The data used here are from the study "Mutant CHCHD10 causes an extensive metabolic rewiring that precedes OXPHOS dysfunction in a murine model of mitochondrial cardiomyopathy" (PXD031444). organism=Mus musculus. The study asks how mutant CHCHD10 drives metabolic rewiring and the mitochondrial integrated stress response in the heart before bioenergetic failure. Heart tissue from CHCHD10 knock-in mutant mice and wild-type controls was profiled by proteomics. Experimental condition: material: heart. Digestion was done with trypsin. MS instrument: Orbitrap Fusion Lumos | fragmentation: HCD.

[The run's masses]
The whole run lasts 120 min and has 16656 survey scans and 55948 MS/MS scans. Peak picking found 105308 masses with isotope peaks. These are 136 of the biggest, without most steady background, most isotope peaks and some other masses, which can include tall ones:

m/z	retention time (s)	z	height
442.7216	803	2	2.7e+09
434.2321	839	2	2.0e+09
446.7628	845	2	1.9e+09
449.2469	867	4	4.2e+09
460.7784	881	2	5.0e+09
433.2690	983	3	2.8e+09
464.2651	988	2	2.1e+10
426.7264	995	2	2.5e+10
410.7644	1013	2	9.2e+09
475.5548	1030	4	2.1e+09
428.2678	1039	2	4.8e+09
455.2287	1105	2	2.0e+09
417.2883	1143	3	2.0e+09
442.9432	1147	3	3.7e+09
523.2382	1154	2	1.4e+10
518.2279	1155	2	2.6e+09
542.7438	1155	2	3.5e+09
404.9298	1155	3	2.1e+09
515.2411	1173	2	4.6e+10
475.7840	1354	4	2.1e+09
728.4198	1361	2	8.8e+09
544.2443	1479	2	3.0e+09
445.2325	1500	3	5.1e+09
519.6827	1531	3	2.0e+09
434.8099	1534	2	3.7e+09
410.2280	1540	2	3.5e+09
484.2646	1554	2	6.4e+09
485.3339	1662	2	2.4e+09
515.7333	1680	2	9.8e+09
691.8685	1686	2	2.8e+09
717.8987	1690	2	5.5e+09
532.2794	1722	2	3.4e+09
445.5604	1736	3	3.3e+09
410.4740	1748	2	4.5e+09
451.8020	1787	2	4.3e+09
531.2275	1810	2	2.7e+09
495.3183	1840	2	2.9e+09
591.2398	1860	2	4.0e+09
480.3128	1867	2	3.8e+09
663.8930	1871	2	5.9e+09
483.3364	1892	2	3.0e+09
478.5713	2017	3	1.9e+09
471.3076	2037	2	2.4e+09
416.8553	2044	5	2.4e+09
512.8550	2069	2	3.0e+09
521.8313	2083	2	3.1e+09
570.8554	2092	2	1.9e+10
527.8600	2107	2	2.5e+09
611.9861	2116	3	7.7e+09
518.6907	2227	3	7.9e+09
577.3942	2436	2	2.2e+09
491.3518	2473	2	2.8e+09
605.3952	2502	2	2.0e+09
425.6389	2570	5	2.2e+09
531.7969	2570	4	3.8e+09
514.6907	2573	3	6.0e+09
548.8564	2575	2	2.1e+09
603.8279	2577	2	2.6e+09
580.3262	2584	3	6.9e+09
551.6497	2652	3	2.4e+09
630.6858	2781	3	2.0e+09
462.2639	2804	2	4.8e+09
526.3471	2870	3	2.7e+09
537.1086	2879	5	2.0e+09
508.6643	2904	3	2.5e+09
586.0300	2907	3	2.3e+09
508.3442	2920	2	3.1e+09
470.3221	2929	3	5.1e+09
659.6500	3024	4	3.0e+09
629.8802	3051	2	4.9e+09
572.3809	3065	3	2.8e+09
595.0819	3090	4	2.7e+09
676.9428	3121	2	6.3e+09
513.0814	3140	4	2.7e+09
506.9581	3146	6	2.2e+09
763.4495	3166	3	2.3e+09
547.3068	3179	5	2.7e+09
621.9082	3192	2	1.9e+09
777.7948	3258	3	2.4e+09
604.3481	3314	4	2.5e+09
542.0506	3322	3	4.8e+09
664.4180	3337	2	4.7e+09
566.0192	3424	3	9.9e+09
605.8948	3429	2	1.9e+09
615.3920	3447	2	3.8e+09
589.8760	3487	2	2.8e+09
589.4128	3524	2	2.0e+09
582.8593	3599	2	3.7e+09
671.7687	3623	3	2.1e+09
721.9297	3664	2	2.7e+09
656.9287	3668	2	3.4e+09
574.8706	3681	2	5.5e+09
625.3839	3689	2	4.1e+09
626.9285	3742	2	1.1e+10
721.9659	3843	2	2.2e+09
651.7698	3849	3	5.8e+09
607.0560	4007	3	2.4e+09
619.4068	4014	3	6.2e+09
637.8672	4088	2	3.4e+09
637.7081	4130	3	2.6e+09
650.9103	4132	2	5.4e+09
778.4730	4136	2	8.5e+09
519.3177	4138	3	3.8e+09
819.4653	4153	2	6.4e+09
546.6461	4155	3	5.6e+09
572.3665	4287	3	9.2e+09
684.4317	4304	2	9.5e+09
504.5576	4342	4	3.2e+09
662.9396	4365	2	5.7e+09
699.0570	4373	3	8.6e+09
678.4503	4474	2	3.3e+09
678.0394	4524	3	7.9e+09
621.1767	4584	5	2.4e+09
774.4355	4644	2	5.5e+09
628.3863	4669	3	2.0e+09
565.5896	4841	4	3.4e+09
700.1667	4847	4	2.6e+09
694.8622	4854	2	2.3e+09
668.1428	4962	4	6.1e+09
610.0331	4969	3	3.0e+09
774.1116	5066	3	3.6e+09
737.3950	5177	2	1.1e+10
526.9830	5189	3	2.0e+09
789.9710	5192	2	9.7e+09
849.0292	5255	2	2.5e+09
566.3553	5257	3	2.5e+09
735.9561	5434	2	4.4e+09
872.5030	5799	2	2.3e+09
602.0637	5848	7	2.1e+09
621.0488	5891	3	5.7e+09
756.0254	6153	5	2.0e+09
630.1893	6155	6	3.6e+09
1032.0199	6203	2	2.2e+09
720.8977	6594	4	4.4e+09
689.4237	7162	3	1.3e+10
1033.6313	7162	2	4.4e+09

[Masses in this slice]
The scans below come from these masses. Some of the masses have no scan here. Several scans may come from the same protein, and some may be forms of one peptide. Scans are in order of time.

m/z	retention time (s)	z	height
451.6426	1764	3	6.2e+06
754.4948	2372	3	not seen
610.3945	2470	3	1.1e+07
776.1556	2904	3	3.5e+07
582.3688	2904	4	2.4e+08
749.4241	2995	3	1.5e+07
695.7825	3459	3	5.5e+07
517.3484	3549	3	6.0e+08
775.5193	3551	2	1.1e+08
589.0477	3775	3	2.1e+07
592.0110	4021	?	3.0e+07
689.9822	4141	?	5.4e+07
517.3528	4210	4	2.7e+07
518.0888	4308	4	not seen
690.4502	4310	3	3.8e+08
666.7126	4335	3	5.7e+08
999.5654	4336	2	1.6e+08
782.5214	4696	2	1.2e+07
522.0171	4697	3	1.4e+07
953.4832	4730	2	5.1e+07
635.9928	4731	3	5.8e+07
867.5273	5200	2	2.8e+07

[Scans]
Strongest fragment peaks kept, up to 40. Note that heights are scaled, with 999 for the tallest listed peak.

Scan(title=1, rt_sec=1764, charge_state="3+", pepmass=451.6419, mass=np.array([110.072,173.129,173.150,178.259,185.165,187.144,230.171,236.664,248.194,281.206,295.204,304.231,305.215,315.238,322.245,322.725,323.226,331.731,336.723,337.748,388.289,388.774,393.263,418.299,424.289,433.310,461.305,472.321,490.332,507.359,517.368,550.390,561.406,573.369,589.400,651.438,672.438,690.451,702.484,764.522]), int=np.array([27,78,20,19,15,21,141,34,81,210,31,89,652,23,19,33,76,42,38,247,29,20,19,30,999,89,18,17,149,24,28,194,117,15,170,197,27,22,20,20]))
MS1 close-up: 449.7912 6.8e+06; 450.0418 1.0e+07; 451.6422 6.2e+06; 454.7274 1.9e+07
Fragment ions: y2 +VK[TMTpro] = 550.390, y3 +T = 651.438, y4 +I = 764.522, b2 +K[TMTpro]G = 490.332, b3 +V = 589.400, b3 2+ = 295.204, b4 +I = 702.484, y1-H2O = 433.310, b2-H2O = 472.321, b2-H2O 2+ = 236.664, b5-H2O 2+ = 393.263, a3 = 561.406, whole tag = 305.215
Best candidate: K[TMTpro]GVITVK[TMTpro]
Estimated confidence: 0.50
Competing matches: [TMTpro]-KGVITVK[TMTpro] (prob. 0.15)
The doubt is over which residue is modified.
Source protein: 60 kDa heat shock protein, mitochondrial (Hspd1, P63038), if the peptide is right

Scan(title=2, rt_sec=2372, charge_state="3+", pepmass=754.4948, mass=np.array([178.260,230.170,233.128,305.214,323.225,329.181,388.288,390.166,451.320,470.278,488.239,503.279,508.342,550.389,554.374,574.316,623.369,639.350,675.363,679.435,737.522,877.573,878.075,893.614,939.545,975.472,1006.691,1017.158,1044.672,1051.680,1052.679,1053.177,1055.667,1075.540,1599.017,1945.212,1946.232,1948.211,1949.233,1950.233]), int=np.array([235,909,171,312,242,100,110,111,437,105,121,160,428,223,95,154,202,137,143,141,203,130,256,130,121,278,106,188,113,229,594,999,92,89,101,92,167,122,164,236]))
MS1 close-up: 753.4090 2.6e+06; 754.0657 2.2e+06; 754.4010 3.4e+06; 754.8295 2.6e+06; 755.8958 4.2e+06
Fragment ions: y1 +K[TMTpro] = 451.320, y2 +G = 508.342, y3 +D = 623.369, y4 +K[TMTpro] = 1055.667, b1 +[TMTpro]-K[TMTpro] = 737.522, b3 +GV = 893.614, b4 +I = 1006.691, b5 2+ +T = 554.374, b8 2+ +VK[TMTpro]D = 877.573, whole tag = 305.214, b8 2+ M+1 = 878.075
Best candidate: [TMTpro]-K[TMTpro]GVITVK[TMTpro]DGK[TMTpro]
Estimated confidence: 0.99
Source protein: 60 kDa heat shock protein, mitochondrial (Hspd1, P63038)

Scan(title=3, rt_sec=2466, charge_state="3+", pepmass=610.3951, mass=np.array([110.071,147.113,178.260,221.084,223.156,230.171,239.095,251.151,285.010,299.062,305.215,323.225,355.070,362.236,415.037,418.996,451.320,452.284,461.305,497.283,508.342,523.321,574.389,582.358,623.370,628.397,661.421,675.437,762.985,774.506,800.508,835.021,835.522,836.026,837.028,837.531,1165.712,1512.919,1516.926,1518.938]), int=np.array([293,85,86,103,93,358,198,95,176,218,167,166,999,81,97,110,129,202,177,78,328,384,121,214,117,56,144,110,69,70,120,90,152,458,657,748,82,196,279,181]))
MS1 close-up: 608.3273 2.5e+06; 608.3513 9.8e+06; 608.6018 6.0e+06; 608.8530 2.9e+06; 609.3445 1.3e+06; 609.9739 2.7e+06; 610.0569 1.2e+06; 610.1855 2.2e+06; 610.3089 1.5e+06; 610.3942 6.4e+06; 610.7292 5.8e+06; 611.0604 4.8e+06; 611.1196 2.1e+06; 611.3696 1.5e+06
Relative to scan 2, this peptide measures about 432.30 Da lighter. The peaks in common include scan 2's y1, y2 and y3. Shifted by that mass, divided by the ion's charge: scan 2's b3 to 461.305 (b2 here), b4 to 574.389 (b3 here), b8 2+ to 661.421 (b7 2+ here).
Fragment ions: y1 +K[TMTpro] = 451.320, y2 +G = 508.342, y3 +D = 623.370, y6 2+ +TVK[TMTpro] = 628.397, b1 +[TMTpro]-G = 362.236, b2 +V = 461.305, b3 +I = 574.389, b4 +T = 675.437, b5 +V = 774.506, b7 2+ +K[TMTpro]D = 661.421, whole tag = 305.215
Best candidate: [TMTpro]-GVITVK[TMTpro]DGK[TMTpro]
Estimated confidence: 0.99
Source protein: 60 kDa heat shock protein, mitochondrial (Hspd1, P63038)

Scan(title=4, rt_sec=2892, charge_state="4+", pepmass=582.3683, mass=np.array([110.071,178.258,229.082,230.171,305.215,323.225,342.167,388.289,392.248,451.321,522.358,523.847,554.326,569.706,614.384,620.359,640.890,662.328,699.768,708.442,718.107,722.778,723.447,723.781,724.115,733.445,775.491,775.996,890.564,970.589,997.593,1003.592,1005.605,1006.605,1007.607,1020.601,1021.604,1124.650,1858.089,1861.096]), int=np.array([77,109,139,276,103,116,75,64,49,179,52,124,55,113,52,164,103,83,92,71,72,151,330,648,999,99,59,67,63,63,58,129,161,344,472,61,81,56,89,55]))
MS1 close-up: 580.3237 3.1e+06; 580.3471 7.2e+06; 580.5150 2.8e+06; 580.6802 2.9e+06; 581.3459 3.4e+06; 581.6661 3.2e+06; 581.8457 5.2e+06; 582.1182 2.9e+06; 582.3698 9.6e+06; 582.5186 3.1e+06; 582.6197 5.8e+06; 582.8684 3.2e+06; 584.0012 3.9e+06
Fragment ions: y1 +K[TMTpro] = 451.321, y2 +Y = 614.384, y3 2+ +K[TMTpro] = 523.847, y6 3+ +LK[TMTpro]D = 569.706, b1 +[TMTpro]-S = 392.248, b3 +ID = 620.359, b4 +L = 733.445, b6 2+ +K[TMTpro]D = 640.890, whole tag = 305.215
Best candidate: [TMTpro]-SIDLK[TMTpro]DK[TMTpro]YK[TMTpro]
Estimated confidence: 0.99
Source protein: 60 kDa heat shock protein, mitochondrial (Hspd1, P63038)

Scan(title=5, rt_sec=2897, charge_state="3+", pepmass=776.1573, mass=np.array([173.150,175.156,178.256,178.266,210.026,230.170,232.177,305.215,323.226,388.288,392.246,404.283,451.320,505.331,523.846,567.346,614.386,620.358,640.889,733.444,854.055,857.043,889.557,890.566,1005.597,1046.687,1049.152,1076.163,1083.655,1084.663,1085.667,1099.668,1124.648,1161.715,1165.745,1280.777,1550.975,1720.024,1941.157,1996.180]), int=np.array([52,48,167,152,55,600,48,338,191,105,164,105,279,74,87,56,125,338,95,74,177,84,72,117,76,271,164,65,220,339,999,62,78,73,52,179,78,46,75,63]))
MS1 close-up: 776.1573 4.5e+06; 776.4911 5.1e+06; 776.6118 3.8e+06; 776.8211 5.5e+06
The same neutral mass as scan 4, at another charge and at about the same time. Recurring here: scan 4's b1, b3, b4, b6 2+, y1, y2 and y3 2+.
Fragment ions: y1 +K[TMTpro] = 451.320, y2 +Y = 614.386, y3 +K[TMTpro] = 1046.687, y3 2+ = 523.846, y4 +D = 1161.715, y6 2+ +LK[TMTpro] = 854.055, b1 +[TMTpro]-S = 392.246, b2 +I = 505.331, b3 +D = 620.358, b4 +L = 733.444, b5 +K[TMTpro] = 1165.745, b6 +D = 1280.777, b6 2+ = 640.889, b7 2+ +K[TMTpro] = 857.043, whole tag = 305.215
Best candidate: [TMTpro]-SIDLK[TMTpro]DK[TMTpro]YK[TMTpro]
Estimated confidence: 0.99
Source protein: 60 kDa heat shock protein, mitochondrial (Hspd1, P63038)

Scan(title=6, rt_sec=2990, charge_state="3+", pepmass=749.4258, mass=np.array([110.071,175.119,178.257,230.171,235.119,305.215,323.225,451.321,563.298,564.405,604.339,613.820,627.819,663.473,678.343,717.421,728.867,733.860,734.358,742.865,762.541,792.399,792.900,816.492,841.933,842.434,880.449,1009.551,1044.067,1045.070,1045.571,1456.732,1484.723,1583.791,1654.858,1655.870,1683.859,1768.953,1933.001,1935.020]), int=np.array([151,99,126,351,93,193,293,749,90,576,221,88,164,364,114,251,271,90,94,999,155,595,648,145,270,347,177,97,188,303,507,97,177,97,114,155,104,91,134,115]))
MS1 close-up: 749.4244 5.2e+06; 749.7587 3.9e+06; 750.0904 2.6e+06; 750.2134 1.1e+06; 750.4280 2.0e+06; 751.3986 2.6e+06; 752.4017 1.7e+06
Fragment ions: y1 +K[TMTpro] = 451.321, y2 +I = 564.405, y3 +V = 663.473, y4 +V = 762.541, b7 2+ = 563.298, b8 2+ +E = 627.819, b9 2+ +T = 678.343, b10 +E = 1484.723, b10 2+ = 742.865, b11 +V = 1583.791, b11 2+ = 792.399, b12 2+ +V = 841.933, b5-NH3 = 880.449, b10-H2O 2+ = 733.860, b10-NH3 2+ = 734.358, a10 = 1456.732, whole tag = 305.215, b11 2+ M+1 = 792.900, b12 2+ M+1 = 842.434
Best candidate: [TMTpro]-SGRYEVEETEVVIK[TMTpro]
Estimated confidence: 0.99
Source protein: Caldesmon 1 (Cald1, E9QA15)

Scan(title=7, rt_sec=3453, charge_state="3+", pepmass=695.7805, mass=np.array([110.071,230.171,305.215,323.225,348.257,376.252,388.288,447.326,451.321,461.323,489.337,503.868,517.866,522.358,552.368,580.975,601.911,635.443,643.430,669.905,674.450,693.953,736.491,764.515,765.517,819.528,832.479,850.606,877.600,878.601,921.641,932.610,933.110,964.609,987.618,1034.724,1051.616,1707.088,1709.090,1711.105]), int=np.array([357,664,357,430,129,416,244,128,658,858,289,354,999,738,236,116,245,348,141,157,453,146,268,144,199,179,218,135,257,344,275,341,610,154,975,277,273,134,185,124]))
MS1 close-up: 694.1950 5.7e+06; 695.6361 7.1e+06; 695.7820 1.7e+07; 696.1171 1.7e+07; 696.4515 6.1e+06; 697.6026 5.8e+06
Fragment ions: y1 +K[TMTpro] = 451.321, y2 +A = 522.358, y3 +I = 635.443, y4 +T = 736.491, y7 +PAM[Oxidation] = 1051.616, b1 +[TMTpro]-A = 376.252, b2 +L = 489.337, b3 +K[TMTpro] = 921.641, b3 2+ = 461.323, b4 +I = 1034.724, b4 2+ = 517.866, b6 2+ +PA = 601.911, y5-CH4SO = 819.528, y7-CH4SO = 987.618, a1 = 348.257, precursor-CH4SO 3+ = 674.450, whole tag = 305.215
Best candidate: [TMTpro]-ALK[TMTpro]IPAM[Oxidation]TIAK[TMTpro]
Estimated confidence: 0.99
Source protein: 60 kDa heat shock protein, mitochondrial (Hspd1, P63038)

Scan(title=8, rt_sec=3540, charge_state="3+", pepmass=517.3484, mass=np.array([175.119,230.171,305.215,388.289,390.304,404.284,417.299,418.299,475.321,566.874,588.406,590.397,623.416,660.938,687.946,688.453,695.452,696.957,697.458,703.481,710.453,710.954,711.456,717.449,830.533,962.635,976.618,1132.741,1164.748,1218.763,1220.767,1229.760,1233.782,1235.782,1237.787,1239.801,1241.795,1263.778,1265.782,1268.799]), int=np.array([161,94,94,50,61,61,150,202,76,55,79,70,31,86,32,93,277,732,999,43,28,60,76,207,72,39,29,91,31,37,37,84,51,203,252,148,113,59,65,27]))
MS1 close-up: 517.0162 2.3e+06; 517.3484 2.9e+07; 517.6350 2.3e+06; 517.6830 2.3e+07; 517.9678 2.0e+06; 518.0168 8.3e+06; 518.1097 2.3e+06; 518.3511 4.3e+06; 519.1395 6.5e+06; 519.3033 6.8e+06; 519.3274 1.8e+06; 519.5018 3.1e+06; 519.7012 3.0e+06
Fragment ions: y1 +R = 175.119, y4 2+ +IIK[TMTpro] = 417.299, y5 +E = 962.635, y7 +GI = 1132.741, y7 2+ = 566.874, b1 +[TMTpro]-I = 418.299, b2 +G = 475.321, b3 +I = 588.406, b4 +E = 717.449, b5 +I = 830.533, y2-NH3 = 590.397, y3-NH3 = 703.481, a1 = 390.304, whole tag = 305.215
Best candidate: [TMTpro]-IGIEIIK[TMTpro]R
Estimated confidence: 0.99
Source protein: 60 kDa heat shock protein, mitochondrial (Hspd1, P63038)

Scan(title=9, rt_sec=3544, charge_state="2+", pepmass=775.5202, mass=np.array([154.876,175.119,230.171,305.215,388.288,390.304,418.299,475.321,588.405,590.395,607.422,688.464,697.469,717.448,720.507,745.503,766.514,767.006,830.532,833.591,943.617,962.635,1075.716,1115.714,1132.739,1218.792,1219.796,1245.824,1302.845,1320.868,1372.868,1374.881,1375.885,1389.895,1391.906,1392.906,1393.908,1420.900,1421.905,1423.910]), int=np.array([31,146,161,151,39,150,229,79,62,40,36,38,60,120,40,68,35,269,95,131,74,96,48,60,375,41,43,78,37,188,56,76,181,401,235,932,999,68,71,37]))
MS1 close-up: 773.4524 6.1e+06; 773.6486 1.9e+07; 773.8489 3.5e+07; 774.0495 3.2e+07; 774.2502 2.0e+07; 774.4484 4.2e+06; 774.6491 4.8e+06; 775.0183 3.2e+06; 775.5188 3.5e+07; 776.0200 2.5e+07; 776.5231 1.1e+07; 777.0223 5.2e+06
Same neutral mass as scan 8, at another charge and at about the same time. The peaks in common include scan 8's b1, b2, b3, b4, b5, y1, y5 and y7.
Fragment ions: y1 +R = 175.119, y2 +K[TMTpro] = 607.422, y3 +I = 720.507, y4 +I = 833.591, y5 +E = 962.635, y6 +I = 1075.716, y7 +G = 1132.739, b1 +[TMTpro]-I = 418.299, b2 +G = 475.321, b3 +I = 588.405, b4 +E = 717.448, b5 +I = 830.532, b6 +I = 943.617, b7 2+ +K[TMTpro] = 688.464, y2-NH3 = 590.395, y7-NH3 = 1115.714, a1 = 390.304, precursor-H2O 2+ = 766.514, precursor-NH3 2+ = 767.006, whole tag = 305.215
Best candidate: [TMTpro]-IGIEIIK[TMTpro]R
Estimated confidence: 0.99
Source protein: 60 kDa heat shock protein, mitochondrial (Hspd1, P63038)

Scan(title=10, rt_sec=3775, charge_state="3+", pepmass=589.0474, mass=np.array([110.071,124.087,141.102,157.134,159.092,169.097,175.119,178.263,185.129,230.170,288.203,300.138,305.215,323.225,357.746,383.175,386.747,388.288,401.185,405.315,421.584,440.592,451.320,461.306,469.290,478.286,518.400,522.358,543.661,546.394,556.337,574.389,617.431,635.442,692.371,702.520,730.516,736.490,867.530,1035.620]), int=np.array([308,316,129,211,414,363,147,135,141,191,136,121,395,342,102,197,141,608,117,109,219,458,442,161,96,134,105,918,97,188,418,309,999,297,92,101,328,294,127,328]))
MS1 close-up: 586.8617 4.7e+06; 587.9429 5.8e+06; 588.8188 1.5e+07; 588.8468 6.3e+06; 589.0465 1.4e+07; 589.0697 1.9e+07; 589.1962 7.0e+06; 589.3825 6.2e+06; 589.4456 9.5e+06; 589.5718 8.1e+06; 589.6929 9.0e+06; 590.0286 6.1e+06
Relative to scan 7, the neutral mass is about 320.20 Da lighter. The peaks in common include that scan's y1, y2, y3 and y4.
Fragment ions: y1 +K[TMTpro] = 451.320, y2 +A = 522.358, y3 +I = 635.442, y4 +T = 736.490, y5 +M = 867.530, y7 +PA = 1035.620, b2 +AL = 185.129, b3 +K[TMTpro] = 617.431, b4 +I = 730.516, a2 = 157.134, a4 = 702.520, internal-PAM = 300.138, internal-PAMT = 401.185, whole tag = 305.215
Best candidate: ALK[TMTpro]IPAMTIAK[TMTpro]
Estimated confidence: 0.99
Source protein: 60 kDa heat shock protein, mitochondrial (Hspd1, P63038)

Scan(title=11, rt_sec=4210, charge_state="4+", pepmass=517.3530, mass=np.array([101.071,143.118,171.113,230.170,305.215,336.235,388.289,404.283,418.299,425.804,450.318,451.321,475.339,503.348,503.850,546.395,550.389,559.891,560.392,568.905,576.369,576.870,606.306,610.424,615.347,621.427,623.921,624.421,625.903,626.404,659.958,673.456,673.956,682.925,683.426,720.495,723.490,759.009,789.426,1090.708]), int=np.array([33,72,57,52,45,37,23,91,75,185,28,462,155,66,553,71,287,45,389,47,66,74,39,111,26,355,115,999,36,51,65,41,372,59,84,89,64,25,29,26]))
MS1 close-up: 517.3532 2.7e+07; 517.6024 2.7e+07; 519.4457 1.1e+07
Fragment ions: y1 +K[TMTpro] = 451.321, y2 +V = 550.389, y3 +A = 621.427, y4 +V = 720.495, b1 +[TMTpro]-L = 418.299, b2 2+ +K[TMTpro] = 425.804, b3 2+ +V = 475.339, b4 2+ +G = 503.850, b5 2+ +L = 560.392, b6 2+ +Q = 624.421, b7 2+ +V = 673.956, b8 2+ +V = 723.490, b9 2+ +A = 759.009, internal-GL-CO = 143.118, internal-GL = 171.113, imm(Q) = 101.071, whole tag = 305.215
Best candidate: [TMTpro]-LK[TMTpro]VGLQVVAVK[TMTpro]
Estimated confidence: 0.99
Source protein: 60 kDa heat shock protein, mitochondrial (Hspd1, P63038)

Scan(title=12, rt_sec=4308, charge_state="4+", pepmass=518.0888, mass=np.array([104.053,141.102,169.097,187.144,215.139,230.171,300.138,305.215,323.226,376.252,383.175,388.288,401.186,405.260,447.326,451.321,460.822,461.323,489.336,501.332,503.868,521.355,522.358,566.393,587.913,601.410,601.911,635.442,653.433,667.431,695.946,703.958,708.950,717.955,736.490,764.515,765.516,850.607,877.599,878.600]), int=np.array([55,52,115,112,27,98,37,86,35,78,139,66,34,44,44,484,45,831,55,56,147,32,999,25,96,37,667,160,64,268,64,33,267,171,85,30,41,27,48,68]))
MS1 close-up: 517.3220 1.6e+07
Relative to scan 10, this peptide measures about 304.21 Da heavier. Recurring here: scan 10's y1, y2, y3 and y4. Shifted by that mass: that scan's b2 to 489.336.
Fragment ions: y1 +K[TMTpro] = 451.321, y2 +A = 522.358, y3 +I = 635.442, y4 +T = 736.490, b1 +[TMTpro]-A = 376.252, b2 +L = 489.336, b3 2+ +K[TMTpro] = 461.323, b5 2+ +IP = 566.393, b6 2+ +A = 601.911, b7 2+ +M = 667.431, b8 2+ +T = 717.955, b8-H2O 2+ = 708.950, internal-PA-CO = 141.102, internal-PA = 169.097, internal-TI-CO = 187.144, internal-TI = 215.139, internal-PAM = 300.138, internal-PAMT = 401.186, imm(M) = 104.053, whole tag = 305.215
Best candidate: [TMTpro]-ALK[TMTpro]IPAMTIAK[TMTpro]
Estimated confidence: 0.99
Source protein: 60 kDa heat shock protein, mitochondrial (Hspd1, P63038)

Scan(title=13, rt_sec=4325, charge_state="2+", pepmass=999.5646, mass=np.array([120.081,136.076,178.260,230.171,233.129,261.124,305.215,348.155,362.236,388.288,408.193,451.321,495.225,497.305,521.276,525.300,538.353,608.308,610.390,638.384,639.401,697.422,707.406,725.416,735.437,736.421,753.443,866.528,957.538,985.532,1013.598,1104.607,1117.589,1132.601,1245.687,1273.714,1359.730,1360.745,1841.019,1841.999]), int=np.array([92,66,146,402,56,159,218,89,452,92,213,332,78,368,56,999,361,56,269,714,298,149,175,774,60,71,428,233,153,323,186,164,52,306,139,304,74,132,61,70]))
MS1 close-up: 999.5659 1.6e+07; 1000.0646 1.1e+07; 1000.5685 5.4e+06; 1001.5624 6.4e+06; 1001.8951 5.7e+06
Fragment ions: y1 +K[TMTpro] = 451.321, y2 +S = 538.353, y3 +T = 639.401, y4 +N = 753.443, y5 +I = 866.528, y6 +F = 1013.598, y8 +PY = 1273.714, y9 +S = 1360.745, b1 +[TMTpro]-G = 362.236, b2 +Y = 525.300, b3 +I = 638.384, b4 +S = 725.416, b6 +PY = 985.532, b7 +F = 1132.601, b8 +I = 1245.687, b9 +N = 1359.730, y4-H2O = 735.437, y4-NH3 = 736.421, b4-H2O = 707.406, a2 = 497.305, a3 = 610.390, a4 = 697.422, a6 = 957.538, a7 = 1104.607, internal-PY-CO = 233.129, internal-PY = 261.124, internal-SPY = 348.155, internal-PYF = 408.193, internal-SPYF = 495.225, internal-PYFI = 521.276, imm(F) = 120.081, imm(Y) = 136.076, whole tag = 305.215
Best candidate: [TMTpro]-GYISPYFINTSK[TMTpro]
Estimated confidence: 0.99
Source protein: 60 kDa heat shock protein, mitochondrial (Hspd1, P63038)

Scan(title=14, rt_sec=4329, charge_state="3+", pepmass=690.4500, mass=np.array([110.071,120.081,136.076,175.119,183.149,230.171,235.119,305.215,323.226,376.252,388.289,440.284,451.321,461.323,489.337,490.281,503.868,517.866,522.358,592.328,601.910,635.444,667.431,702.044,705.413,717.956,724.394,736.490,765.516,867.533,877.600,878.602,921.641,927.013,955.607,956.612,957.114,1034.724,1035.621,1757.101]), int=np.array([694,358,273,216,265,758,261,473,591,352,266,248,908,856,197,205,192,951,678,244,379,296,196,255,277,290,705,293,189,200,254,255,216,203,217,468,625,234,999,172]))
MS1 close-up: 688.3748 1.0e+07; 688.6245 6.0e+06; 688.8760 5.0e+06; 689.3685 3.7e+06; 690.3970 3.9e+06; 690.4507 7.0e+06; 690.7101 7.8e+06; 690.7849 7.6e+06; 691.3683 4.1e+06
The same neutral mass as scan 12, in a different charge state and at about the same time. The peaks in common include that scan's b3 2+, b6 2+, b7 2+, b8 2+, y1, y2, y3 and y4.
Fragment ions: y1 +K[TMTpro] = 451.321, y2 +A = 522.358, y3 +I = 635.444, y4 +T = 736.490, y5 +M = 867.533, y7 +PA = 1035.621, b1 +[TMTpro]-A = 376.252, b2 +L = 489.337, b3 +K[TMTpro] = 921.641, b3 2+ = 461.323, b4 +I = 1034.724, b4 2+ = 517.866, b6 2+ +PA = 601.910, b7 2+ +M = 667.431, b8 2+ +T = 717.956, whole tag = 305.215
Best candidate: [TMTpro]-ALK[TMTpro]IPAMTIAK[TMTpro]
Estimated confidence: 0.99
Source protein: 60 kDa heat shock protein, mitochondrial (Hspd1, P63038)

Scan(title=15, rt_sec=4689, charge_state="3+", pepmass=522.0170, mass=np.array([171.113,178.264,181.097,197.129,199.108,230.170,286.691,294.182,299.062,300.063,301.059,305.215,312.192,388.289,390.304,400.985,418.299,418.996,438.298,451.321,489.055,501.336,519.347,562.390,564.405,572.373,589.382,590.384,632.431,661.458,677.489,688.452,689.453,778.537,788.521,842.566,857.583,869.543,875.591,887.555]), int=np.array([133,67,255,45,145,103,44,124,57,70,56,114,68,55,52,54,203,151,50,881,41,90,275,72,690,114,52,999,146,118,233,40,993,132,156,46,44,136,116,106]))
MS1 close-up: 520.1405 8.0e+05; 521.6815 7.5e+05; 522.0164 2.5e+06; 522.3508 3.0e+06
Fragment ions: y1 +K[TMTpro] = 451.321, y2 +L = 564.405, y3 +L = 677.489, y4 +T = 778.537, y5 +P = 875.591, y5 2+ = 438.298, b1 +[TMTpro]-I = 418.299, b2 +T = 519.347, b3 +A = 590.384, b4 +V = 689.453, b6 +PT = 887.555, y5-H2O = 857.583, b2-H2O = 501.336, b3-H2O = 572.373, b6-H2O = 869.543, a1 = 390.304, a3 = 562.390, a4 = 661.458, internal-AV = 171.113, internal-PT-H2O = 181.097, internal-VP = 197.129, internal-PT = 199.108, internal-PTL-H2O = 294.182, internal-PTL = 312.192, whole tag = 305.215
Best candidate: [TMTpro]-ITAVPTLLK[TMTpro]
Estimated confidence: 0.99
Source protein: Thioredoxin domain-containing protein 17 (Txndc17, Q9CQM5)

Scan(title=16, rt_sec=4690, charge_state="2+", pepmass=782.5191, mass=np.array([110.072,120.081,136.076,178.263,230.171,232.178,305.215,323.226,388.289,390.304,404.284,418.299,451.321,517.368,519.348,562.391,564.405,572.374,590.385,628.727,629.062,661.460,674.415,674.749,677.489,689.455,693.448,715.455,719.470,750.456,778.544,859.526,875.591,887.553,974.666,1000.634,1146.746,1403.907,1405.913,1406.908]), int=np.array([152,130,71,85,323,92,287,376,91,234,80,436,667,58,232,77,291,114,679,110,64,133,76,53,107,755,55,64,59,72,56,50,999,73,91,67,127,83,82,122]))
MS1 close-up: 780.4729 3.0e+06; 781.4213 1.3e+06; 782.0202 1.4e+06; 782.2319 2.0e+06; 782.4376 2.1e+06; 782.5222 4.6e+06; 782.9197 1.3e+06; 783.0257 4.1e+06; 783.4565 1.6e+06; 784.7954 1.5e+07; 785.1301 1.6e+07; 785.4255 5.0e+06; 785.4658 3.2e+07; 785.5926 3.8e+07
Same neutral mass as scan 15, at another charge and at about the same time. The peaks in common include scan 15's b3, b4, b6, y1, y2, y3, y4 and y5.
Fragment ions: y1 +K[TMTpro] = 451.321, y2 +L = 564.405, y3 +L = 677.489, y4 +T = 778.544, y5 +P = 875.591, y6 +V = 974.666, y8 +TA = 1146.746, b1 +[TMTpro]-I = 418.299, b2 +T = 519.348, b3 +A = 590.385, b4 +V = 689.455, b6 +PT = 887.553, b7 +L = 1000.634, b3-H2O = 572.374, a1 = 390.304, a3 = 562.391, a4 = 661.460, whole tag = 305.215
Best candidate: [TMTpro]-ITAVPTLLK[TMTpro]
Estimated confidence: 0.99
Source protein: Thioredoxin domain-containing protein 17 (Txndc17, Q9CQM5)

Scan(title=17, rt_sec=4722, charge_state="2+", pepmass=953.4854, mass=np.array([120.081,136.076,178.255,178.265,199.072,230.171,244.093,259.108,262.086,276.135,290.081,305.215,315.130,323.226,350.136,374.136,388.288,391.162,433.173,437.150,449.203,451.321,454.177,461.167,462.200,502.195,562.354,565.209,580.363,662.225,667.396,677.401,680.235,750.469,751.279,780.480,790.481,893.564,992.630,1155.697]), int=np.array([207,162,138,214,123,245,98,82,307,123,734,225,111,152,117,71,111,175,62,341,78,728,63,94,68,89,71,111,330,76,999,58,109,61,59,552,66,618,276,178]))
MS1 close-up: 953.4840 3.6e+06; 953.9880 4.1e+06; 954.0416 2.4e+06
Fragment ions: y1 +K[TMTpro] = 451.321, y2 +E = 580.363, y3 +S = 667.396, y4 +L = 780.480, y5 +L = 893.564, y6 +V = 992.630, y7 +Y = 1155.697, b2 +C[Carbamidomethyl]E = 290.081, b3 +F = 437.150, b4 +Q = 565.209, b5 +D = 680.235, b6 +A = 751.279, y2-H2O = 562.354, b5-H2O = 662.225, a2 = 262.086, internal-QD = 244.093, internal-FQ = 276.135, internal-QDA = 315.130, internal-DAY = 350.136, internal-FQD = 391.162, internal-DAYV = 449.203, internal-FQDA = 462.200, imm(F) = 120.081, imm(Y) = 136.076, whole tag = 305.215
Best candidate: C[Carbamidomethyl]EFQDAYVLLSEK[TMTpro]
Estimated confidence: 0.99
Source protein: 60 kDa heat shock protein, mitochondrial (Hspd1, P63038)

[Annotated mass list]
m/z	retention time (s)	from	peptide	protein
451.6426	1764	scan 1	K[TMTpro]GVITVK[TMTpro] (uncertain)	Hspd1, if the peptide is right
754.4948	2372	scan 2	[TMTpro]-K[TMTpro]GVITVK[TMTpro]DGK[TMTpro]	Hspd1
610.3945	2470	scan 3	[TMTpro]-GVITVK[TMTpro]DGK[TMTpro]	Hspd1
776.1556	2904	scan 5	[TMTpro]-SIDLK[TMTpro]DK[TMTpro]YK[TMTpro]	Hspd1
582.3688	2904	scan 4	[TMTpro]-SIDLK[TMTpro]DK[TMTpro]YK[TMTpro]	Hspd1
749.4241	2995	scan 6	[TMTpro]-SGRYEVEETEVVIK[TMTpro]	Cald1
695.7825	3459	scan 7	[TMTpro]-ALK[TMTpro]IPAM[Oxidation]TIAK[TMTpro]	Hspd1
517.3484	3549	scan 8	[TMTpro]-IGIEIIK[TMTpro]R	Hspd1
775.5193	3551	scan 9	[TMTpro]-IGIEIIK[TMTpro]R	Hspd1
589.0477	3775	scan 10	ALK[TMTpro]IPAMTIAK[TMTpro]	Hspd1
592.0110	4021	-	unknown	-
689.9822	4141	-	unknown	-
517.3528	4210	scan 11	[TMTpro]-LK[TMTpro]VGLQVVAVK[TMTpro]	Hspd1
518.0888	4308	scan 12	[TMTpro]-ALK[TMTpro]IPAMTIAK[TMTpro]	Hspd1
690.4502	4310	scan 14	[TMTpro]-ALK[TMTpro]IPAMTIAK[TMTpro]	Hspd1
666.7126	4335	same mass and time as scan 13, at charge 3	[TMTpro]-GYISPYFINTSK[TMTpro]	Hspd1
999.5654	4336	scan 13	[TMTpro]-GYISPYFINTSK[TMTpro]	Hspd1
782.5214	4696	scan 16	[TMTpro]-ITAVPTLLK[TMTpro]	Txndc17
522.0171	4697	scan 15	[TMTpro]-ITAVPTLLK[TMTpro]	Txndc17
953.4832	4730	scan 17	C[Carbamidomethyl]EFQDAYVLLSEK[TMTpro]	Hspd1
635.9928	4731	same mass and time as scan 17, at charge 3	C[Carbamidomethyl]EFQDAYVLLSEK[TMTpro]	Hspd1
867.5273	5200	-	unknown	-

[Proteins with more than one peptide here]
- Scans 2, 3, 4, 5, 7, 8, 9, 10, 11, 12, 13, 14 and 17: 8 peptides of 60 kDa heat shock protein, mitochondrial (Hspd1, P63038). These scans cover residues 83-91, 196-205, 222-233, 237-249, 291-301 and 463-481 of its 573 residues. Scan 1 may belong here too.